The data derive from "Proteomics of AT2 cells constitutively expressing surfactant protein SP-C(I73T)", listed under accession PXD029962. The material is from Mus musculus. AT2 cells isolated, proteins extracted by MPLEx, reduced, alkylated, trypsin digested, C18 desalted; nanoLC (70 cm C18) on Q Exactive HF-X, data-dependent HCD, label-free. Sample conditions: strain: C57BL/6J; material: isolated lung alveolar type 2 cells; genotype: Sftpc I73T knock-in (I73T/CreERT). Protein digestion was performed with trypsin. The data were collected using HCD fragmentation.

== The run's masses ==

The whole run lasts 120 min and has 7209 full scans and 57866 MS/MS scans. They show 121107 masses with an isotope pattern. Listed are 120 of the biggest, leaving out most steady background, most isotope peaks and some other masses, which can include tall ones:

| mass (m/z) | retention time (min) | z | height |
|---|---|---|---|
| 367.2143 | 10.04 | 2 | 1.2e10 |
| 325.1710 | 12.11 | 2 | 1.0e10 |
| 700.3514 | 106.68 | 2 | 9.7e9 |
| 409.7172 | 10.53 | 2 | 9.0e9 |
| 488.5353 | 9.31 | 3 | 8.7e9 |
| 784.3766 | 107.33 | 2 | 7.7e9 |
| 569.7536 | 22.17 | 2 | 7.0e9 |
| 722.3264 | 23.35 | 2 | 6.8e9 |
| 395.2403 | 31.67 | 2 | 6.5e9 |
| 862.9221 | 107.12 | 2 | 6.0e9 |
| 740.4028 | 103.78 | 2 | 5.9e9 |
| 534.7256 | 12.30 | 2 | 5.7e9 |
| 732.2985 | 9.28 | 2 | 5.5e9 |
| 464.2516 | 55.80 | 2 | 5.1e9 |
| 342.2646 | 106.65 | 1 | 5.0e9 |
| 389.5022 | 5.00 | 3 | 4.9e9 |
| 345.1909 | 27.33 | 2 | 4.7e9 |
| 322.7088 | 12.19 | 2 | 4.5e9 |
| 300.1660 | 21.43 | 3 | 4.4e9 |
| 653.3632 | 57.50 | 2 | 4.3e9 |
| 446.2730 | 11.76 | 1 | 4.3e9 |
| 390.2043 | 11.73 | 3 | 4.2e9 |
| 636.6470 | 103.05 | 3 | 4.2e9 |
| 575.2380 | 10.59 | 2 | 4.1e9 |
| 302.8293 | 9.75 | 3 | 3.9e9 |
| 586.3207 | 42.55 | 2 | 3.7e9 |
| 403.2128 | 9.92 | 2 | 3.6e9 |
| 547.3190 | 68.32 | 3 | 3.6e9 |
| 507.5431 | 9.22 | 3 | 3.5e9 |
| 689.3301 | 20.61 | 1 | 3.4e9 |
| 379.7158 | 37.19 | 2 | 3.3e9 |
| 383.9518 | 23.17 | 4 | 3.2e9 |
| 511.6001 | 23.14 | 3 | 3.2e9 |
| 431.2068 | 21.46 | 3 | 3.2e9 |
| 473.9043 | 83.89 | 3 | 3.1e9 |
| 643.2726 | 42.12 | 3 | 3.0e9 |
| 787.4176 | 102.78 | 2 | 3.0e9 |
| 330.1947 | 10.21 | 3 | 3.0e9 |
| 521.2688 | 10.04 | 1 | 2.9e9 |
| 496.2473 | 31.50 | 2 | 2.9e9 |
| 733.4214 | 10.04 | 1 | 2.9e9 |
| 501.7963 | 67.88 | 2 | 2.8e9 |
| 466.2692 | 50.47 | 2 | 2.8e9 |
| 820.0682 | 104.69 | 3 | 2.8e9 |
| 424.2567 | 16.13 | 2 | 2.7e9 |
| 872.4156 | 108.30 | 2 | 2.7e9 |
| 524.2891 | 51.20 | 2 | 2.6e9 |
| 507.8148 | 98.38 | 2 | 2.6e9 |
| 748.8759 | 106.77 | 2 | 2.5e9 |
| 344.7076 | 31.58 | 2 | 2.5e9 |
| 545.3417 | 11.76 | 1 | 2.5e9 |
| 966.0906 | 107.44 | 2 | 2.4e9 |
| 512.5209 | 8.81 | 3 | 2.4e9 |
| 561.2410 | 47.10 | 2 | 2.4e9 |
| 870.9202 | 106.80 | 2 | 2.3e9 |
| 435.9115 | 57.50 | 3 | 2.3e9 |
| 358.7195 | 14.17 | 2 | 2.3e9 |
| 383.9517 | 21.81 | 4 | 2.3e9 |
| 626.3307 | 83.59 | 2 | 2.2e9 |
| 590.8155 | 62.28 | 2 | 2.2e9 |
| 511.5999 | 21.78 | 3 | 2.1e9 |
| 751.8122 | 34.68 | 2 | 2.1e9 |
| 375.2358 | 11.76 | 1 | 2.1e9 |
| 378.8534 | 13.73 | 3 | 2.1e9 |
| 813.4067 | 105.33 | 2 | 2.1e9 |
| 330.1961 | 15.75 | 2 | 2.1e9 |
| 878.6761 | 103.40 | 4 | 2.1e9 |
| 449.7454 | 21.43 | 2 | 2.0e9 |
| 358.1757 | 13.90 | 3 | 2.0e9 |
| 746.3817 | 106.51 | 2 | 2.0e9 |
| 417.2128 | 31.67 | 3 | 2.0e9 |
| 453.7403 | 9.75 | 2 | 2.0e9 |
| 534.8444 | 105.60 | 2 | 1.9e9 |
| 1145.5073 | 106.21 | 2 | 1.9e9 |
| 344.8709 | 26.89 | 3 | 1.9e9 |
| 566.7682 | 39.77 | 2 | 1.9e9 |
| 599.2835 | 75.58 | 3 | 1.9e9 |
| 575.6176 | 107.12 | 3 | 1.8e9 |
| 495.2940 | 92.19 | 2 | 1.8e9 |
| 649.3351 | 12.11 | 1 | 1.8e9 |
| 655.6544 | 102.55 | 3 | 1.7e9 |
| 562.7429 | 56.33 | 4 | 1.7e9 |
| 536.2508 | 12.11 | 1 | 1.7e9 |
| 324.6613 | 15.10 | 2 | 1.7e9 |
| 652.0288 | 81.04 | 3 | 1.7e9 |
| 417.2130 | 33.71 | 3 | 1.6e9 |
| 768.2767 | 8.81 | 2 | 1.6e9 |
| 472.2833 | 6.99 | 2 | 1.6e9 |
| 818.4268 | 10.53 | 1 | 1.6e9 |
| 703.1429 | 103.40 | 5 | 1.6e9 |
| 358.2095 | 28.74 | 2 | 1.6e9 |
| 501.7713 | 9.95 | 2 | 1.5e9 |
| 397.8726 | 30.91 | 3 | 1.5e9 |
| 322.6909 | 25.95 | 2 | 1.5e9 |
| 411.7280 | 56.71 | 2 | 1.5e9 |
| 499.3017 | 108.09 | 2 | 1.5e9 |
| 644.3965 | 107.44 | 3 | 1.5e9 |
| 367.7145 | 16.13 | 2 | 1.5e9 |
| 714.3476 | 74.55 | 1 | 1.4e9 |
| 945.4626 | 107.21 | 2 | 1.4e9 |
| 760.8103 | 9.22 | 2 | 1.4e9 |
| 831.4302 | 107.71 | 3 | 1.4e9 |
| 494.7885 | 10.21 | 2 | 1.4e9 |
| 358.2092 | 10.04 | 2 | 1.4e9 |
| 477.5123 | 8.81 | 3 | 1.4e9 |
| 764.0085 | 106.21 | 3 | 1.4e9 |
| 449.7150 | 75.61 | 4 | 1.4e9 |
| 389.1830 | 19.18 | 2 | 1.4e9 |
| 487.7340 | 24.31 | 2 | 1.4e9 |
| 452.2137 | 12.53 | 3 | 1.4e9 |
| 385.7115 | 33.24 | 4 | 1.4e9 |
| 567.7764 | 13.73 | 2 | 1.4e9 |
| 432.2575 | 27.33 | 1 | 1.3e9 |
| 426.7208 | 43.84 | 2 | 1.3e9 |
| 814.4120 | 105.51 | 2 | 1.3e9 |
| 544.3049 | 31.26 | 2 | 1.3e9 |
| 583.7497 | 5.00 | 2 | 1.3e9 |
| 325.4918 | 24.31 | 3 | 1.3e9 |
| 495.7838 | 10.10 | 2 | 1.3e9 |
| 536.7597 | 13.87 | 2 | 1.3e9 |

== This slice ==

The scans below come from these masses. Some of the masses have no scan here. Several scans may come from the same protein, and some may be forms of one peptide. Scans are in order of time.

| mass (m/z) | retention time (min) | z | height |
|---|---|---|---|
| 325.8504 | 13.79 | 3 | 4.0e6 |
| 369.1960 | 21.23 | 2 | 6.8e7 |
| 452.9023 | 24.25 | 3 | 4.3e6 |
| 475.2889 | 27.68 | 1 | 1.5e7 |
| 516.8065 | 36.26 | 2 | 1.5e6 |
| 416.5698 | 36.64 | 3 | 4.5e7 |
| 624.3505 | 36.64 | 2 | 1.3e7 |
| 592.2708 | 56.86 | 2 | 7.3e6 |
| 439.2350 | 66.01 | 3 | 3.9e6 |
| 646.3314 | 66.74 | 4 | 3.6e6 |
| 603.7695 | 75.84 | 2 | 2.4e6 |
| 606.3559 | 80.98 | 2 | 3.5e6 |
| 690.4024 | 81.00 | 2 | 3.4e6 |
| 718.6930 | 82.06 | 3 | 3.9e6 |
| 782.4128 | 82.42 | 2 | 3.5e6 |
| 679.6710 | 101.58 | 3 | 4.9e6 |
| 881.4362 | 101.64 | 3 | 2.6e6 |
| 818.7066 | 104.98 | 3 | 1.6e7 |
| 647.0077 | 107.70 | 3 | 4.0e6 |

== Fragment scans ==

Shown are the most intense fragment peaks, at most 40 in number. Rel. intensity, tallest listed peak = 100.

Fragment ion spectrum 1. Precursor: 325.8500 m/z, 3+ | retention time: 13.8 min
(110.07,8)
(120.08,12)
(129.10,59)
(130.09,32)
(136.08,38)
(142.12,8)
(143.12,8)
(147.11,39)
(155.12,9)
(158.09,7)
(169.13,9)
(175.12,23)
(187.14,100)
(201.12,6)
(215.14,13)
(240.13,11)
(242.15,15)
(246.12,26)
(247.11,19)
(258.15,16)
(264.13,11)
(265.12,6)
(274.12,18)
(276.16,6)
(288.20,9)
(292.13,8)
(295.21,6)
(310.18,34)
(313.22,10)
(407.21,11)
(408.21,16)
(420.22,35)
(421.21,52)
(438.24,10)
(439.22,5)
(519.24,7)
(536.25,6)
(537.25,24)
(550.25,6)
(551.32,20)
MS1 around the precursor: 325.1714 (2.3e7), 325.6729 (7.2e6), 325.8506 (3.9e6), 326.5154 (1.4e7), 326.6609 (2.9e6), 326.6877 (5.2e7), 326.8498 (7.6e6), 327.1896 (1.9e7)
Interpreted peaks:
147.11,y1 +K
276.16,y2 +E
215.14,b2 +LT
129.10,y1-H2O
130.09,y1-NH3
258.15,y2-H2O
187.14,a2
Likeliest peptide: LTDLEKEK
Reliability: 0.60
Not ruled out: LSVRENEK selected as M+1, 0.10
More than one peptide fits the precursor and some of the fragments.
Source protein: Rho-associated protein kinase 2 (Rock2, P70336), if the peptide is right

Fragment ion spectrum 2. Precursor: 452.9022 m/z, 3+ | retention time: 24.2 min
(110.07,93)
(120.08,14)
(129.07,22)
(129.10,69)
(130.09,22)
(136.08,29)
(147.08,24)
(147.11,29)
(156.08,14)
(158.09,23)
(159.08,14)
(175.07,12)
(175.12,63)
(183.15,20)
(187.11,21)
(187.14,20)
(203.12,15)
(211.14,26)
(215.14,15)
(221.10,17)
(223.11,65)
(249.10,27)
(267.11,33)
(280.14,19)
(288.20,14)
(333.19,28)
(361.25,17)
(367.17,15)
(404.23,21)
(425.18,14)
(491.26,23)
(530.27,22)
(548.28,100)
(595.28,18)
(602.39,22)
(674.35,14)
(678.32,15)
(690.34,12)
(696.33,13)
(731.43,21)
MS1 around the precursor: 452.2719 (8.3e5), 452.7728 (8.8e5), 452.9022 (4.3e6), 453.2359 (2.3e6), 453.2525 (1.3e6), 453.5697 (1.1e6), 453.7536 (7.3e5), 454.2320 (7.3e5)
Interpreted peaks:
175.12,y1 +R
333.19,y3 +SA
404.23,y4 +A
491.26,y5 +S
548.28,y6 +G
280.14,b3 +AAH
367.17,b4 +S
595.28,b6 +ID
696.33,b7 +T
158.09,y1-NH3
530.27,y6-H2O
678.32,b7-H2O
159.08,internal-SA
187.14,internal-TL-CO
215.14,internal-TL
110.07,immonium H
Likeliest peptide: AAHSIDTLGSASAR
Reliability: 0.99
Source protein: Acyl-CoA dehydrogenase family member 11 (Acad11, Q80XL6)

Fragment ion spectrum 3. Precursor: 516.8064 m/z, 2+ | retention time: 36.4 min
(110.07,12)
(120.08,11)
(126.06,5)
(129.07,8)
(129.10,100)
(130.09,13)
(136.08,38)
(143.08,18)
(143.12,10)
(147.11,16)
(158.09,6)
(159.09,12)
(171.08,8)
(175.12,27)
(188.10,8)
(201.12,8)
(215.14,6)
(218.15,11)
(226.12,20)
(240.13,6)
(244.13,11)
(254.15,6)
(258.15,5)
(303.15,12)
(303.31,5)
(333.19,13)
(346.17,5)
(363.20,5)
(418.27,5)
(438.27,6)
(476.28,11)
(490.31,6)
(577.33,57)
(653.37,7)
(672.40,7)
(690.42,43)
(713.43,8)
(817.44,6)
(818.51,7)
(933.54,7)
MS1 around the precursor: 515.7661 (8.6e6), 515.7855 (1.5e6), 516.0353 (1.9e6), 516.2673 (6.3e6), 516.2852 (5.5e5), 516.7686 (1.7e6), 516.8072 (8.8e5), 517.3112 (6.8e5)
Interpreted peaks:
175.12,y1 +R
363.20,y3 +TS
476.28,y4 +L
577.33,y5 +T
690.42,y6 +L
818.51,y7 +K
933.54,y8 +D
158.09,y1-NH3
346.17,y3-NH3
672.40,y6-H2O
438.27,b4-H2O
Likeliest peptide: VDKLTLTSR
Reliability: 0.99
Source protein: Ornithine aminotransferase, mitochondrial (Oat, P29758)

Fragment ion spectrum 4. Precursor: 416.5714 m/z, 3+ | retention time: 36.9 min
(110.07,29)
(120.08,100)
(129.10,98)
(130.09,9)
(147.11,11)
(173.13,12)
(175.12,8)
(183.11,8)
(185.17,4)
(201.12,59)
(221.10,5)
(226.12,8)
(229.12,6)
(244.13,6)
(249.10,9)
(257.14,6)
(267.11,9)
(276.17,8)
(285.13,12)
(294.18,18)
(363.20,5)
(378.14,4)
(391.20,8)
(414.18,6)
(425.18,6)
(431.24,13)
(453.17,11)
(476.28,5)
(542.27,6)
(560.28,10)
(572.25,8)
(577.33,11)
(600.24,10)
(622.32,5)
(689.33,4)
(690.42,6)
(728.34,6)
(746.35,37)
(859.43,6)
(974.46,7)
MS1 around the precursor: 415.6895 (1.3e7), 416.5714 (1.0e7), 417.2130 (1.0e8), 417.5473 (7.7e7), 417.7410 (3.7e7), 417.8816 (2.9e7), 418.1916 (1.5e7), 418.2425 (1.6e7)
Compared with scan 3, this peptide measures about 215.09 Da heavier. Recurring here: that scan's y1, y3, y4, y5 and y6.
Interpreted peaks:
175.12,y1 +R
363.20,y3 +TS
476.28,y4 +L
577.33,y5 +T
690.42,y6 +L
Likeliest peptide: SQVDKLTLTSR
Reliability: 0.90
Source protein: Ornithine aminotransferase, mitochondrial (Oat, P29758)
Looks chimeric with: FKDLGEEHFK (3+), giving y1 147.11, b2 276.17, y2 294.18, b3 391.20, y3 431.24, y4 560.28, y5 689.33, y6 746.35, y7 859.43, y8 974.46

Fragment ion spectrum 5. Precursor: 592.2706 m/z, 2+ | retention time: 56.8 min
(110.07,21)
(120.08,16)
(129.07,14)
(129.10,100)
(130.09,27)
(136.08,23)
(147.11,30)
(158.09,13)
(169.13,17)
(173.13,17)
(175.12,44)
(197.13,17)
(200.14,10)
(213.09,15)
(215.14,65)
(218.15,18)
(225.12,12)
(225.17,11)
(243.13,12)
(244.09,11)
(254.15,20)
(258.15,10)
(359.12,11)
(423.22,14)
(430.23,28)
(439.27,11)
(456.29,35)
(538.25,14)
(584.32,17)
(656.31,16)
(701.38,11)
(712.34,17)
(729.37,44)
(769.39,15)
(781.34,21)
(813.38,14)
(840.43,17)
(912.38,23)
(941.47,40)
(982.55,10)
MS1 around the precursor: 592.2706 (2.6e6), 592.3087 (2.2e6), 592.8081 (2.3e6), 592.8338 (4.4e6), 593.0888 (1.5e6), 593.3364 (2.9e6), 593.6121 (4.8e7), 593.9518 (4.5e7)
Interpreted peaks:
147.11,y1 +K
423.22,y3 +FE
538.25,y4 +D
781.34,y6 +NE
912.38,y7 +M
129.10,y1-H2O
130.09,y1-NH3
258.15,y2-H2O
254.15,b3-H2O
120.08,immonium F
Likeliest peptide: ASLMNEDFEK
Reliability: 0.99
Source protein: Protein kinase C and casein kinase substrate in neurons protein 2 (Pacsin2, Q9WVE8)

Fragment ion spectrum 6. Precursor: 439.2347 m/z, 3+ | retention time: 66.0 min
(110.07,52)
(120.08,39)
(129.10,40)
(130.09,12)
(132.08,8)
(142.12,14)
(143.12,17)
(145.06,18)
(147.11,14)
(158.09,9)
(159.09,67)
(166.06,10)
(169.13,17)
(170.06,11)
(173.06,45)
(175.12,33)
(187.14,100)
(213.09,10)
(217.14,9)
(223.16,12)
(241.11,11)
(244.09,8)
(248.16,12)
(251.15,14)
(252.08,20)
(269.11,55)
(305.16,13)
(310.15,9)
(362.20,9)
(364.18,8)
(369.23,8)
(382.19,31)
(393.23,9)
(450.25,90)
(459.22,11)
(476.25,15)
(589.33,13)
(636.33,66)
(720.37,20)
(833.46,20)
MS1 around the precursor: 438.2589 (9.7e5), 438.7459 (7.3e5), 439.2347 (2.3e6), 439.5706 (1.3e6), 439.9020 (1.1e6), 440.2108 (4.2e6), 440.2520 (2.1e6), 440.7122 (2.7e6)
Interpreted peaks:
147.11,y1 +K
248.16,y2 +T
362.20,y3 +N
476.25,y4 +N
589.33,y5 +I
720.37,y6 +M
833.46,y7 +L
129.10,y1-H2O
130.09,y1-NH3
459.22,y4-NH3
187.14,a2
382.19,internal-IMH
110.07,immonium H
Likeliest peptide: TIMHLMINNTK
Reliability: 0.99
Source protein: Dynamin-2 (Dnm2, P39054) (or a close relative)
Looks chimeric with: DGAWGAFR (2+), giving b2 173.06, y1 175.12, b3 244.09, y3 393.23, y4 450.25, y5 636.33

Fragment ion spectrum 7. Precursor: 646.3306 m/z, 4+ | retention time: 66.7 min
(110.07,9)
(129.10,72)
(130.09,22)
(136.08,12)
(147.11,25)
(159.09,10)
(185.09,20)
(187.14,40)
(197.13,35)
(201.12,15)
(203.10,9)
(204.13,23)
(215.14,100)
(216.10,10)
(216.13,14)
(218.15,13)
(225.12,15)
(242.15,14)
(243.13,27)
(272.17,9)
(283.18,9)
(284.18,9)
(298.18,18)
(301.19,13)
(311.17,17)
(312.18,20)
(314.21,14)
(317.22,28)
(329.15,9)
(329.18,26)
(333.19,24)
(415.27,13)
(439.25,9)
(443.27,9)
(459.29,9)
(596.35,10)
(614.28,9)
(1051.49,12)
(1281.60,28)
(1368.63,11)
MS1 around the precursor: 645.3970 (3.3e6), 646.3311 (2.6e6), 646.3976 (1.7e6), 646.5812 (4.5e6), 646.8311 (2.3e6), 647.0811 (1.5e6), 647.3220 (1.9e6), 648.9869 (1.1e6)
Interpreted peaks:
147.11,y1 +K
218.15,y2 +A
459.29,y4 +QL
596.35,y5 +H
1281.60,y11
1368.63,y12 +S
243.13,b2 +EL
129.10,y1-H2O
130.09,y1-NH3
201.12,y2-NH3
314.21,y3-NH3
225.12,b2-H2O
439.25,b4-H2O
215.14,a2
329.15,internal-QEA
110.07,immonium H
Likeliest peptide: ELLTTLQEASKSPGENC(+57.02)QHQLAK
Reliability: 0.90
Source protein: Tetratricopeptide repeat protein 38 (Ttc38, A3KMP2)

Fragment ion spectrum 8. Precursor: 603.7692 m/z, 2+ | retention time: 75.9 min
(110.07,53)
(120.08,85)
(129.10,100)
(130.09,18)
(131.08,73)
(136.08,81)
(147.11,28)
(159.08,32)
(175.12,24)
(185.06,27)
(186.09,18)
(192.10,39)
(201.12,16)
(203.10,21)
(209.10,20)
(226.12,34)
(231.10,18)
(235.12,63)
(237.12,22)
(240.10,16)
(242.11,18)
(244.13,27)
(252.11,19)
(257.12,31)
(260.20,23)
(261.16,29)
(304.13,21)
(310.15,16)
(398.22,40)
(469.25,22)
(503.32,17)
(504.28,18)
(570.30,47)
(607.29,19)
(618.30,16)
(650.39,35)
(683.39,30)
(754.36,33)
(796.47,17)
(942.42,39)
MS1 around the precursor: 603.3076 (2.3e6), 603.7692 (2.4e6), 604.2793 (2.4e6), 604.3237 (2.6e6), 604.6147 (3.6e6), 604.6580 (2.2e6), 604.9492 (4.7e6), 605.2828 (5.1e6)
Interpreted peaks:
175.12,y1 +R
607.29,y5
754.36,y6 +F
942.42,y8 +GM
304.13,b3-H2O
237.12,a2
120.08,immonium F
136.08,immonium Y
Likeliest peptide: YTGMFAMTER
Reliability: 0.90
Source protein: Acyl-coenzyme A oxidase-like protein (Acoxl, Q9DBS4)
Looks chimeric with: SATENAAIQQLITAHNK (3+), giving y1 147.11, b2 159.08, y2 261.16, y3 398.22, y4 469.25, y5 570.30, y6 683.39, y7 796.47

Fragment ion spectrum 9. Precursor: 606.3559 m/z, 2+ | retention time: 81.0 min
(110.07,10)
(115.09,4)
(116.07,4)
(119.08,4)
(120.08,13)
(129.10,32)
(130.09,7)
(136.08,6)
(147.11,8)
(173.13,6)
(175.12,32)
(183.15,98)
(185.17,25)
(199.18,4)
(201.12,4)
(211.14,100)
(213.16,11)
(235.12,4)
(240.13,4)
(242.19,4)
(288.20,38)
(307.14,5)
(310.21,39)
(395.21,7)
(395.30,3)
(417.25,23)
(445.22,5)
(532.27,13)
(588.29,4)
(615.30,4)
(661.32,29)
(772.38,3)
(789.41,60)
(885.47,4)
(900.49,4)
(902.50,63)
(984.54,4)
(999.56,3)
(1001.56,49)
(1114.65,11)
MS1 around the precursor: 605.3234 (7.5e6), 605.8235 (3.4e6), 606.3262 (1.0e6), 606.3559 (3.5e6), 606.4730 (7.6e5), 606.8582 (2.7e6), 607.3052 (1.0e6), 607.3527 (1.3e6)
Interpreted peaks:
175.12,y1 +R
288.20,y2 +I
417.25,y3 +E
532.27,y4 +D
661.32,y5 +E
789.41,y6 +K
395.21,y6^2+
902.50,y7 +I
1001.56,y8 +V
1114.65,y9 +L
211.14,b2 +PL
310.21,b3 +V
772.38,y6-NH3
885.47,y7-NH3
984.54,y8-NH3
183.15,a2
185.17,internal-LV-CO
213.16,internal-LV
242.19,internal-IK
Likeliest peptide: PLVIKEDEIR
Reliability: 0.99
Source protein: Ornithine aminotransferase, mitochondrial (Oat, P29758)

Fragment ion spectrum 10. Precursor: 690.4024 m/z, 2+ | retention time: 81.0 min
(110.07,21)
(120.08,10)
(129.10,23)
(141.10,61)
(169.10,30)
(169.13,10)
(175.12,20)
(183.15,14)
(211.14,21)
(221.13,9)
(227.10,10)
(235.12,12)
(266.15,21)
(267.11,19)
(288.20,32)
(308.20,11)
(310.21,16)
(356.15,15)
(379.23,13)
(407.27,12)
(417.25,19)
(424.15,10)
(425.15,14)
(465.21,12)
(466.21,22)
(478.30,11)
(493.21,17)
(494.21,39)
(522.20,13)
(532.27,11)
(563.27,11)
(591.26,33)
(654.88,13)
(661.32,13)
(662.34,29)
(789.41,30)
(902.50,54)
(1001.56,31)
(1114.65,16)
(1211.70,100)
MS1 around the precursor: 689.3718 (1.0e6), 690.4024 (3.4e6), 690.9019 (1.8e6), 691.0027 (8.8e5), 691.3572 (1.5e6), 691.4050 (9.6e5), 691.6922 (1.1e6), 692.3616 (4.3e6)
Against scan 9, the neutral mass is about 168.09 Da heavier. The peaks in common include scan 9's y2, y3, y4, y5, y6, y7, y8 and y9. Shifted by that mass: scan 9's b2 to 379.23 (b4 here), b3 to 478.30 (b5 here).
Interpreted peaks:
175.12,y1 +R
288.20,y2 +I
417.25,y3 +E
532.27,y4 +D
661.32,y5 +E
789.41,y6 +K
902.50,y7 +I
1001.56,y8 +V
1114.65,y9 +L
1211.70,y10 +P
654.88,y11^2+ +P
169.10,b2 +AP
266.15,b3 +P
379.23,b4 +L
478.30,b5 +V
141.10,a2
183.15,internal-PL-CO
211.14,internal-PL
308.20,internal-PPL
310.21,internal-PLV
407.27,internal-PPLV
Likeliest peptide: APPLVIKEDEIR
Reliability: 0.99
Source protein: Ornithine aminotransferase, mitochondrial (Oat, P29758)

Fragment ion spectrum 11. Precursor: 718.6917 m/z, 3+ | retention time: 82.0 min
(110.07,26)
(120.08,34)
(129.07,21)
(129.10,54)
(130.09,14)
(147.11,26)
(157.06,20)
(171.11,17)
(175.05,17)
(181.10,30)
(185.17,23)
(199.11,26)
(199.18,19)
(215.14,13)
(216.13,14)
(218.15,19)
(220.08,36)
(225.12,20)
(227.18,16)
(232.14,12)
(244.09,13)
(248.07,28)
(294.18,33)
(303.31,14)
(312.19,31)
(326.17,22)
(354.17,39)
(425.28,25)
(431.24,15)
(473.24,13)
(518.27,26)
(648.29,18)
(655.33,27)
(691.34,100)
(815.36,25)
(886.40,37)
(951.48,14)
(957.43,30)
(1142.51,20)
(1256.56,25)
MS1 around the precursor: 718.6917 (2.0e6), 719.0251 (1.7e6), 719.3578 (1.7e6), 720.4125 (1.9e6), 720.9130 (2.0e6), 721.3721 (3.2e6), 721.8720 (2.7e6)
Interpreted peaks:
232.14,y2 +GR
431.24,y4 +AQ
518.27,y5 +S
655.33,y6 +H
815.36,y7 +C(+57.02)
886.40,y8 +A
957.43,y9 +A
1142.51,y11 +GQ
1256.56,y12 +N
248.07,b2 +C(+57.02)S
220.08,a2
294.18,internal-PTL-H2O
312.19,internal-PTL
425.28,internal-PTLL
110.07,immonium H
Likeliest peptide: C(+57.02)SPTLLLLNGQAAC(+57.02)HSAQGR
Reliability: 0.99
Source protein: Coatomer subunit epsilon (Cope, O89079)

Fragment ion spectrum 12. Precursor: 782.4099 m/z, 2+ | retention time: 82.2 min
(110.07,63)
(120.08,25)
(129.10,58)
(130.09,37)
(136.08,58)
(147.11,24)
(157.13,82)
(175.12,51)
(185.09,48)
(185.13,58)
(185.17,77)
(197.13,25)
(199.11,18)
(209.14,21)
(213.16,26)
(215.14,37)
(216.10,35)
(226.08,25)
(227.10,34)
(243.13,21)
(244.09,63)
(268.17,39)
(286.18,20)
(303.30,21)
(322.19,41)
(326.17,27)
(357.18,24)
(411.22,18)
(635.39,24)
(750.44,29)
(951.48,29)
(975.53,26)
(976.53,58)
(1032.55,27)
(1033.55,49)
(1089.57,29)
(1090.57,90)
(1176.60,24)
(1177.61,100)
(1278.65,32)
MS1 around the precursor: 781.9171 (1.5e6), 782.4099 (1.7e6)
Interpreted peaks:
175.12,y1 +R
322.19,y2 +F
635.39,y5 +TLV
975.53,y8 +PEN
1032.55,y9 +G
1089.57,y10 +G
1176.60,y11 +S
185.13,b2 +AL
286.18,b3 +T
268.17,b3-H2O
157.13,a2
120.08,immonium F
976.53,y8 M+1
1033.55,y9 M+1
1090.57,y10 M+1
1177.61,y11 M+1
Likeliest peptide: ALTTSGGPENTLVFR selected as M+1
Reliability: 0.20
Not ruled out: ALTTSGGPEN(+0.98)TLVFR, 0.15
A deamidated peptide is hard to tell from a heavier isotope of the unmodified one.
Source protein: KN motif and ankyrin repeat domain-containing protein 2 (Kank2, Q8BX02), if the peptide is right

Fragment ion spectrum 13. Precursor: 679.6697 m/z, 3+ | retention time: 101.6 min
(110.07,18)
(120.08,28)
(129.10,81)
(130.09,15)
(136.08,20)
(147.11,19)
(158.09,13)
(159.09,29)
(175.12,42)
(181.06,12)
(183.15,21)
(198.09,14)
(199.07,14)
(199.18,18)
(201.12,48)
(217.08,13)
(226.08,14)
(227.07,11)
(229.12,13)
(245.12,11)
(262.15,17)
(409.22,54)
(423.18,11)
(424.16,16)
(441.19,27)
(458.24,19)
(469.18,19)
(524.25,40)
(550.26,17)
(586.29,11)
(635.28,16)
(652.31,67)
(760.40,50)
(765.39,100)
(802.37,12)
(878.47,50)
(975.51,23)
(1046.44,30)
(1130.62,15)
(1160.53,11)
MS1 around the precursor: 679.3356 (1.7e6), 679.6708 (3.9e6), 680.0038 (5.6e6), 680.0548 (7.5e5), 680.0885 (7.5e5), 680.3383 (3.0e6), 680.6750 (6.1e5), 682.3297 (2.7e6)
Interpreted peaks:
175.12,y1 +R
262.15,y2 +S
409.22,y3 +F
524.25,y4 +D
652.31,y5 +Q
765.39,y6 +L
878.47,y7 +L
458.24,b5
586.29,b6 +Q
802.37,b8 +SE
1046.44,b10 +ED
158.09,y1-NH3
245.12,y2-NH3
635.28,y5-NH3
199.07,internal-SE-H2O
201.12,internal-DL-CO
217.08,internal-SE
229.12,internal-DL
120.08,immonium F
Likeliest peptide: GGSKQQSEEDLLLQDFSR
Reliability: 0.99
Source protein: Translocon-associated protein subunit gamma (Ssr3, Q9DCF9)

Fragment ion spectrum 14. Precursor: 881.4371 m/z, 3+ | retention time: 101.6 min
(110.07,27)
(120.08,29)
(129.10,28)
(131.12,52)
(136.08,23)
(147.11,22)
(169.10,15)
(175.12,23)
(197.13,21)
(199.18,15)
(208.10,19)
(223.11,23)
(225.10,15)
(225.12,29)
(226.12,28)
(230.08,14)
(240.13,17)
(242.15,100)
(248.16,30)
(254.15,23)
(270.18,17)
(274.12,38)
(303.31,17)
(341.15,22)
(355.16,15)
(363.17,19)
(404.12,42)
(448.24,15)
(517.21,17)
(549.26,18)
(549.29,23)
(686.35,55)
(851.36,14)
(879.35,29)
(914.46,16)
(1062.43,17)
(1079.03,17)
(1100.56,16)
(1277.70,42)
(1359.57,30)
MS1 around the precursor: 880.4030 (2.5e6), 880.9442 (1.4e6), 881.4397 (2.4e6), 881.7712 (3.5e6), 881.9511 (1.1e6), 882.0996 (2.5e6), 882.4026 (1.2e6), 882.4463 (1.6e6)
Interpreted peaks:
147.11,y1 +K
248.16,y2 +T
448.24,y4 +AE
549.29,y5 +T
1277.70,y11
242.15,b2 +IQ
129.10,y1-H2O
225.12,b2-NH3
355.16,internal-PQE
110.07,immonium H
136.08,immonium Y
Likeliest peptide: IQSSAPQEEEEHPYELLLTAETK
Reliability: 0.90
Source protein: Ankyrin repeat and SAM domain-containing protein 1A (Anks1a, P59672)

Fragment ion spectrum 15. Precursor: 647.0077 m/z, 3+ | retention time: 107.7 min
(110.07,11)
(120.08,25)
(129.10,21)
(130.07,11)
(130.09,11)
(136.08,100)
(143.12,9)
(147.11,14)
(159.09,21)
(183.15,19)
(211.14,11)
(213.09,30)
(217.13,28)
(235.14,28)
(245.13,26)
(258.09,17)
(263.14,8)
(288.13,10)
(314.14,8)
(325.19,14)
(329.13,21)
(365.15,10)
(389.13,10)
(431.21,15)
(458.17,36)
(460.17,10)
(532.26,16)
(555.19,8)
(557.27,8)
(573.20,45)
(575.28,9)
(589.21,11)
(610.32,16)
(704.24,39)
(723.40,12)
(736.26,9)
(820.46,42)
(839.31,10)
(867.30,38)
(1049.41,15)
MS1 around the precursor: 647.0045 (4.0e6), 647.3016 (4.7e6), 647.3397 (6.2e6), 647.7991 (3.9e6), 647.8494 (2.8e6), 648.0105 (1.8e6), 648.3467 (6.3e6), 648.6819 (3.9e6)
Interpreted peaks:
147.11,y1 +K
610.32,y5
723.40,y6 +L
820.46,y7 +P
263.14,b2 +VY
129.10,y1-H2O
130.09,y1-NH3
245.13,b2-H2O
235.14,a2
314.14,internal-TPD
325.19,internal-PLN
365.15,internal-NSY
431.21,internal-PFW
532.26,internal-PFWT
575.28,internal-PLNSY
120.08,immonium F
136.08,immonium Y
159.09,immonium W
Likeliest peptide: VYPFWTPDIPLNSYVK
Reliability: 0.90
Source protein: Tetratricopeptide repeat protein 38 (Ttc38, A3KMP2)

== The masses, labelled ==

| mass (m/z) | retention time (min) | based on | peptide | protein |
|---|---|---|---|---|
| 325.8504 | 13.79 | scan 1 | LTDLEKEK (uncertain) | Rock2, if the peptide is right |
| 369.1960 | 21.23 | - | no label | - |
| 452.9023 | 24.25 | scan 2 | AAHSIDTLGSASAR | Acad11 |
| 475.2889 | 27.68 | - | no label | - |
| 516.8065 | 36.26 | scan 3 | VDKLTLTSR | Oat |
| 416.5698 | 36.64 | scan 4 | SQVDKLTLTSR | Oat |
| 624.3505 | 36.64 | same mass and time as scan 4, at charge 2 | SQVDKLTLTSR | Oat |
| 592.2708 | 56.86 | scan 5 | ASLMNEDFEK | Pacsin2 |
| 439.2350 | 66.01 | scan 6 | TIMHLMINNTK | Dnm2 (or a close relative) |
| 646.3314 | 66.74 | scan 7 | ELLTTLQEASKSPGENC(+57.02)QHQLAK | Ttc38 |
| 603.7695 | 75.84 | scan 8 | YTGMFAMTER | Acoxl |
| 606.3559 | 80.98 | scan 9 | PLVIKEDEIR | Oat |
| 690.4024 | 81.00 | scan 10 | APPLVIKEDEIR | Oat |
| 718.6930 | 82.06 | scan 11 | C(+57.02)SPTLLLLNGQAAC(+57.02)HSAQGR | Cope |
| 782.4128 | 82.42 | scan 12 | ALTTSGGPENTLVFR selected as M+1 (only a guess) | Kank2, if the peptide is right |
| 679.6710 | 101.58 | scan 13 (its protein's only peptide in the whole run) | GGSKQQSEEDLLLQDFSR | Ssr3 (rests on one peptide) |
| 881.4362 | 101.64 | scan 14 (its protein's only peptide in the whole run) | IQSSAPQEEEEHPYELLLTAETK | Anks1a (rests on one peptide) |
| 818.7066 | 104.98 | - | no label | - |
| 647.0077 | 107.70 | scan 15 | VYPFWTPDIPLNSYVK | Ttc38 |

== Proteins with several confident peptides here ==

- Scans 3, 4, 9 and 10: 4 peptides of Ornithine aminotransferase, mitochondrial (Oat, P29758). These scans cover residues 103-113 and 415-426 of its 439 residues.
- Scans 7 and 15: 2 peptides of Tetratricopeptide repeat protein 38 (Ttc38, A3KMP2). These scans cover residues 164-179 and 347-369 of its 465 residues.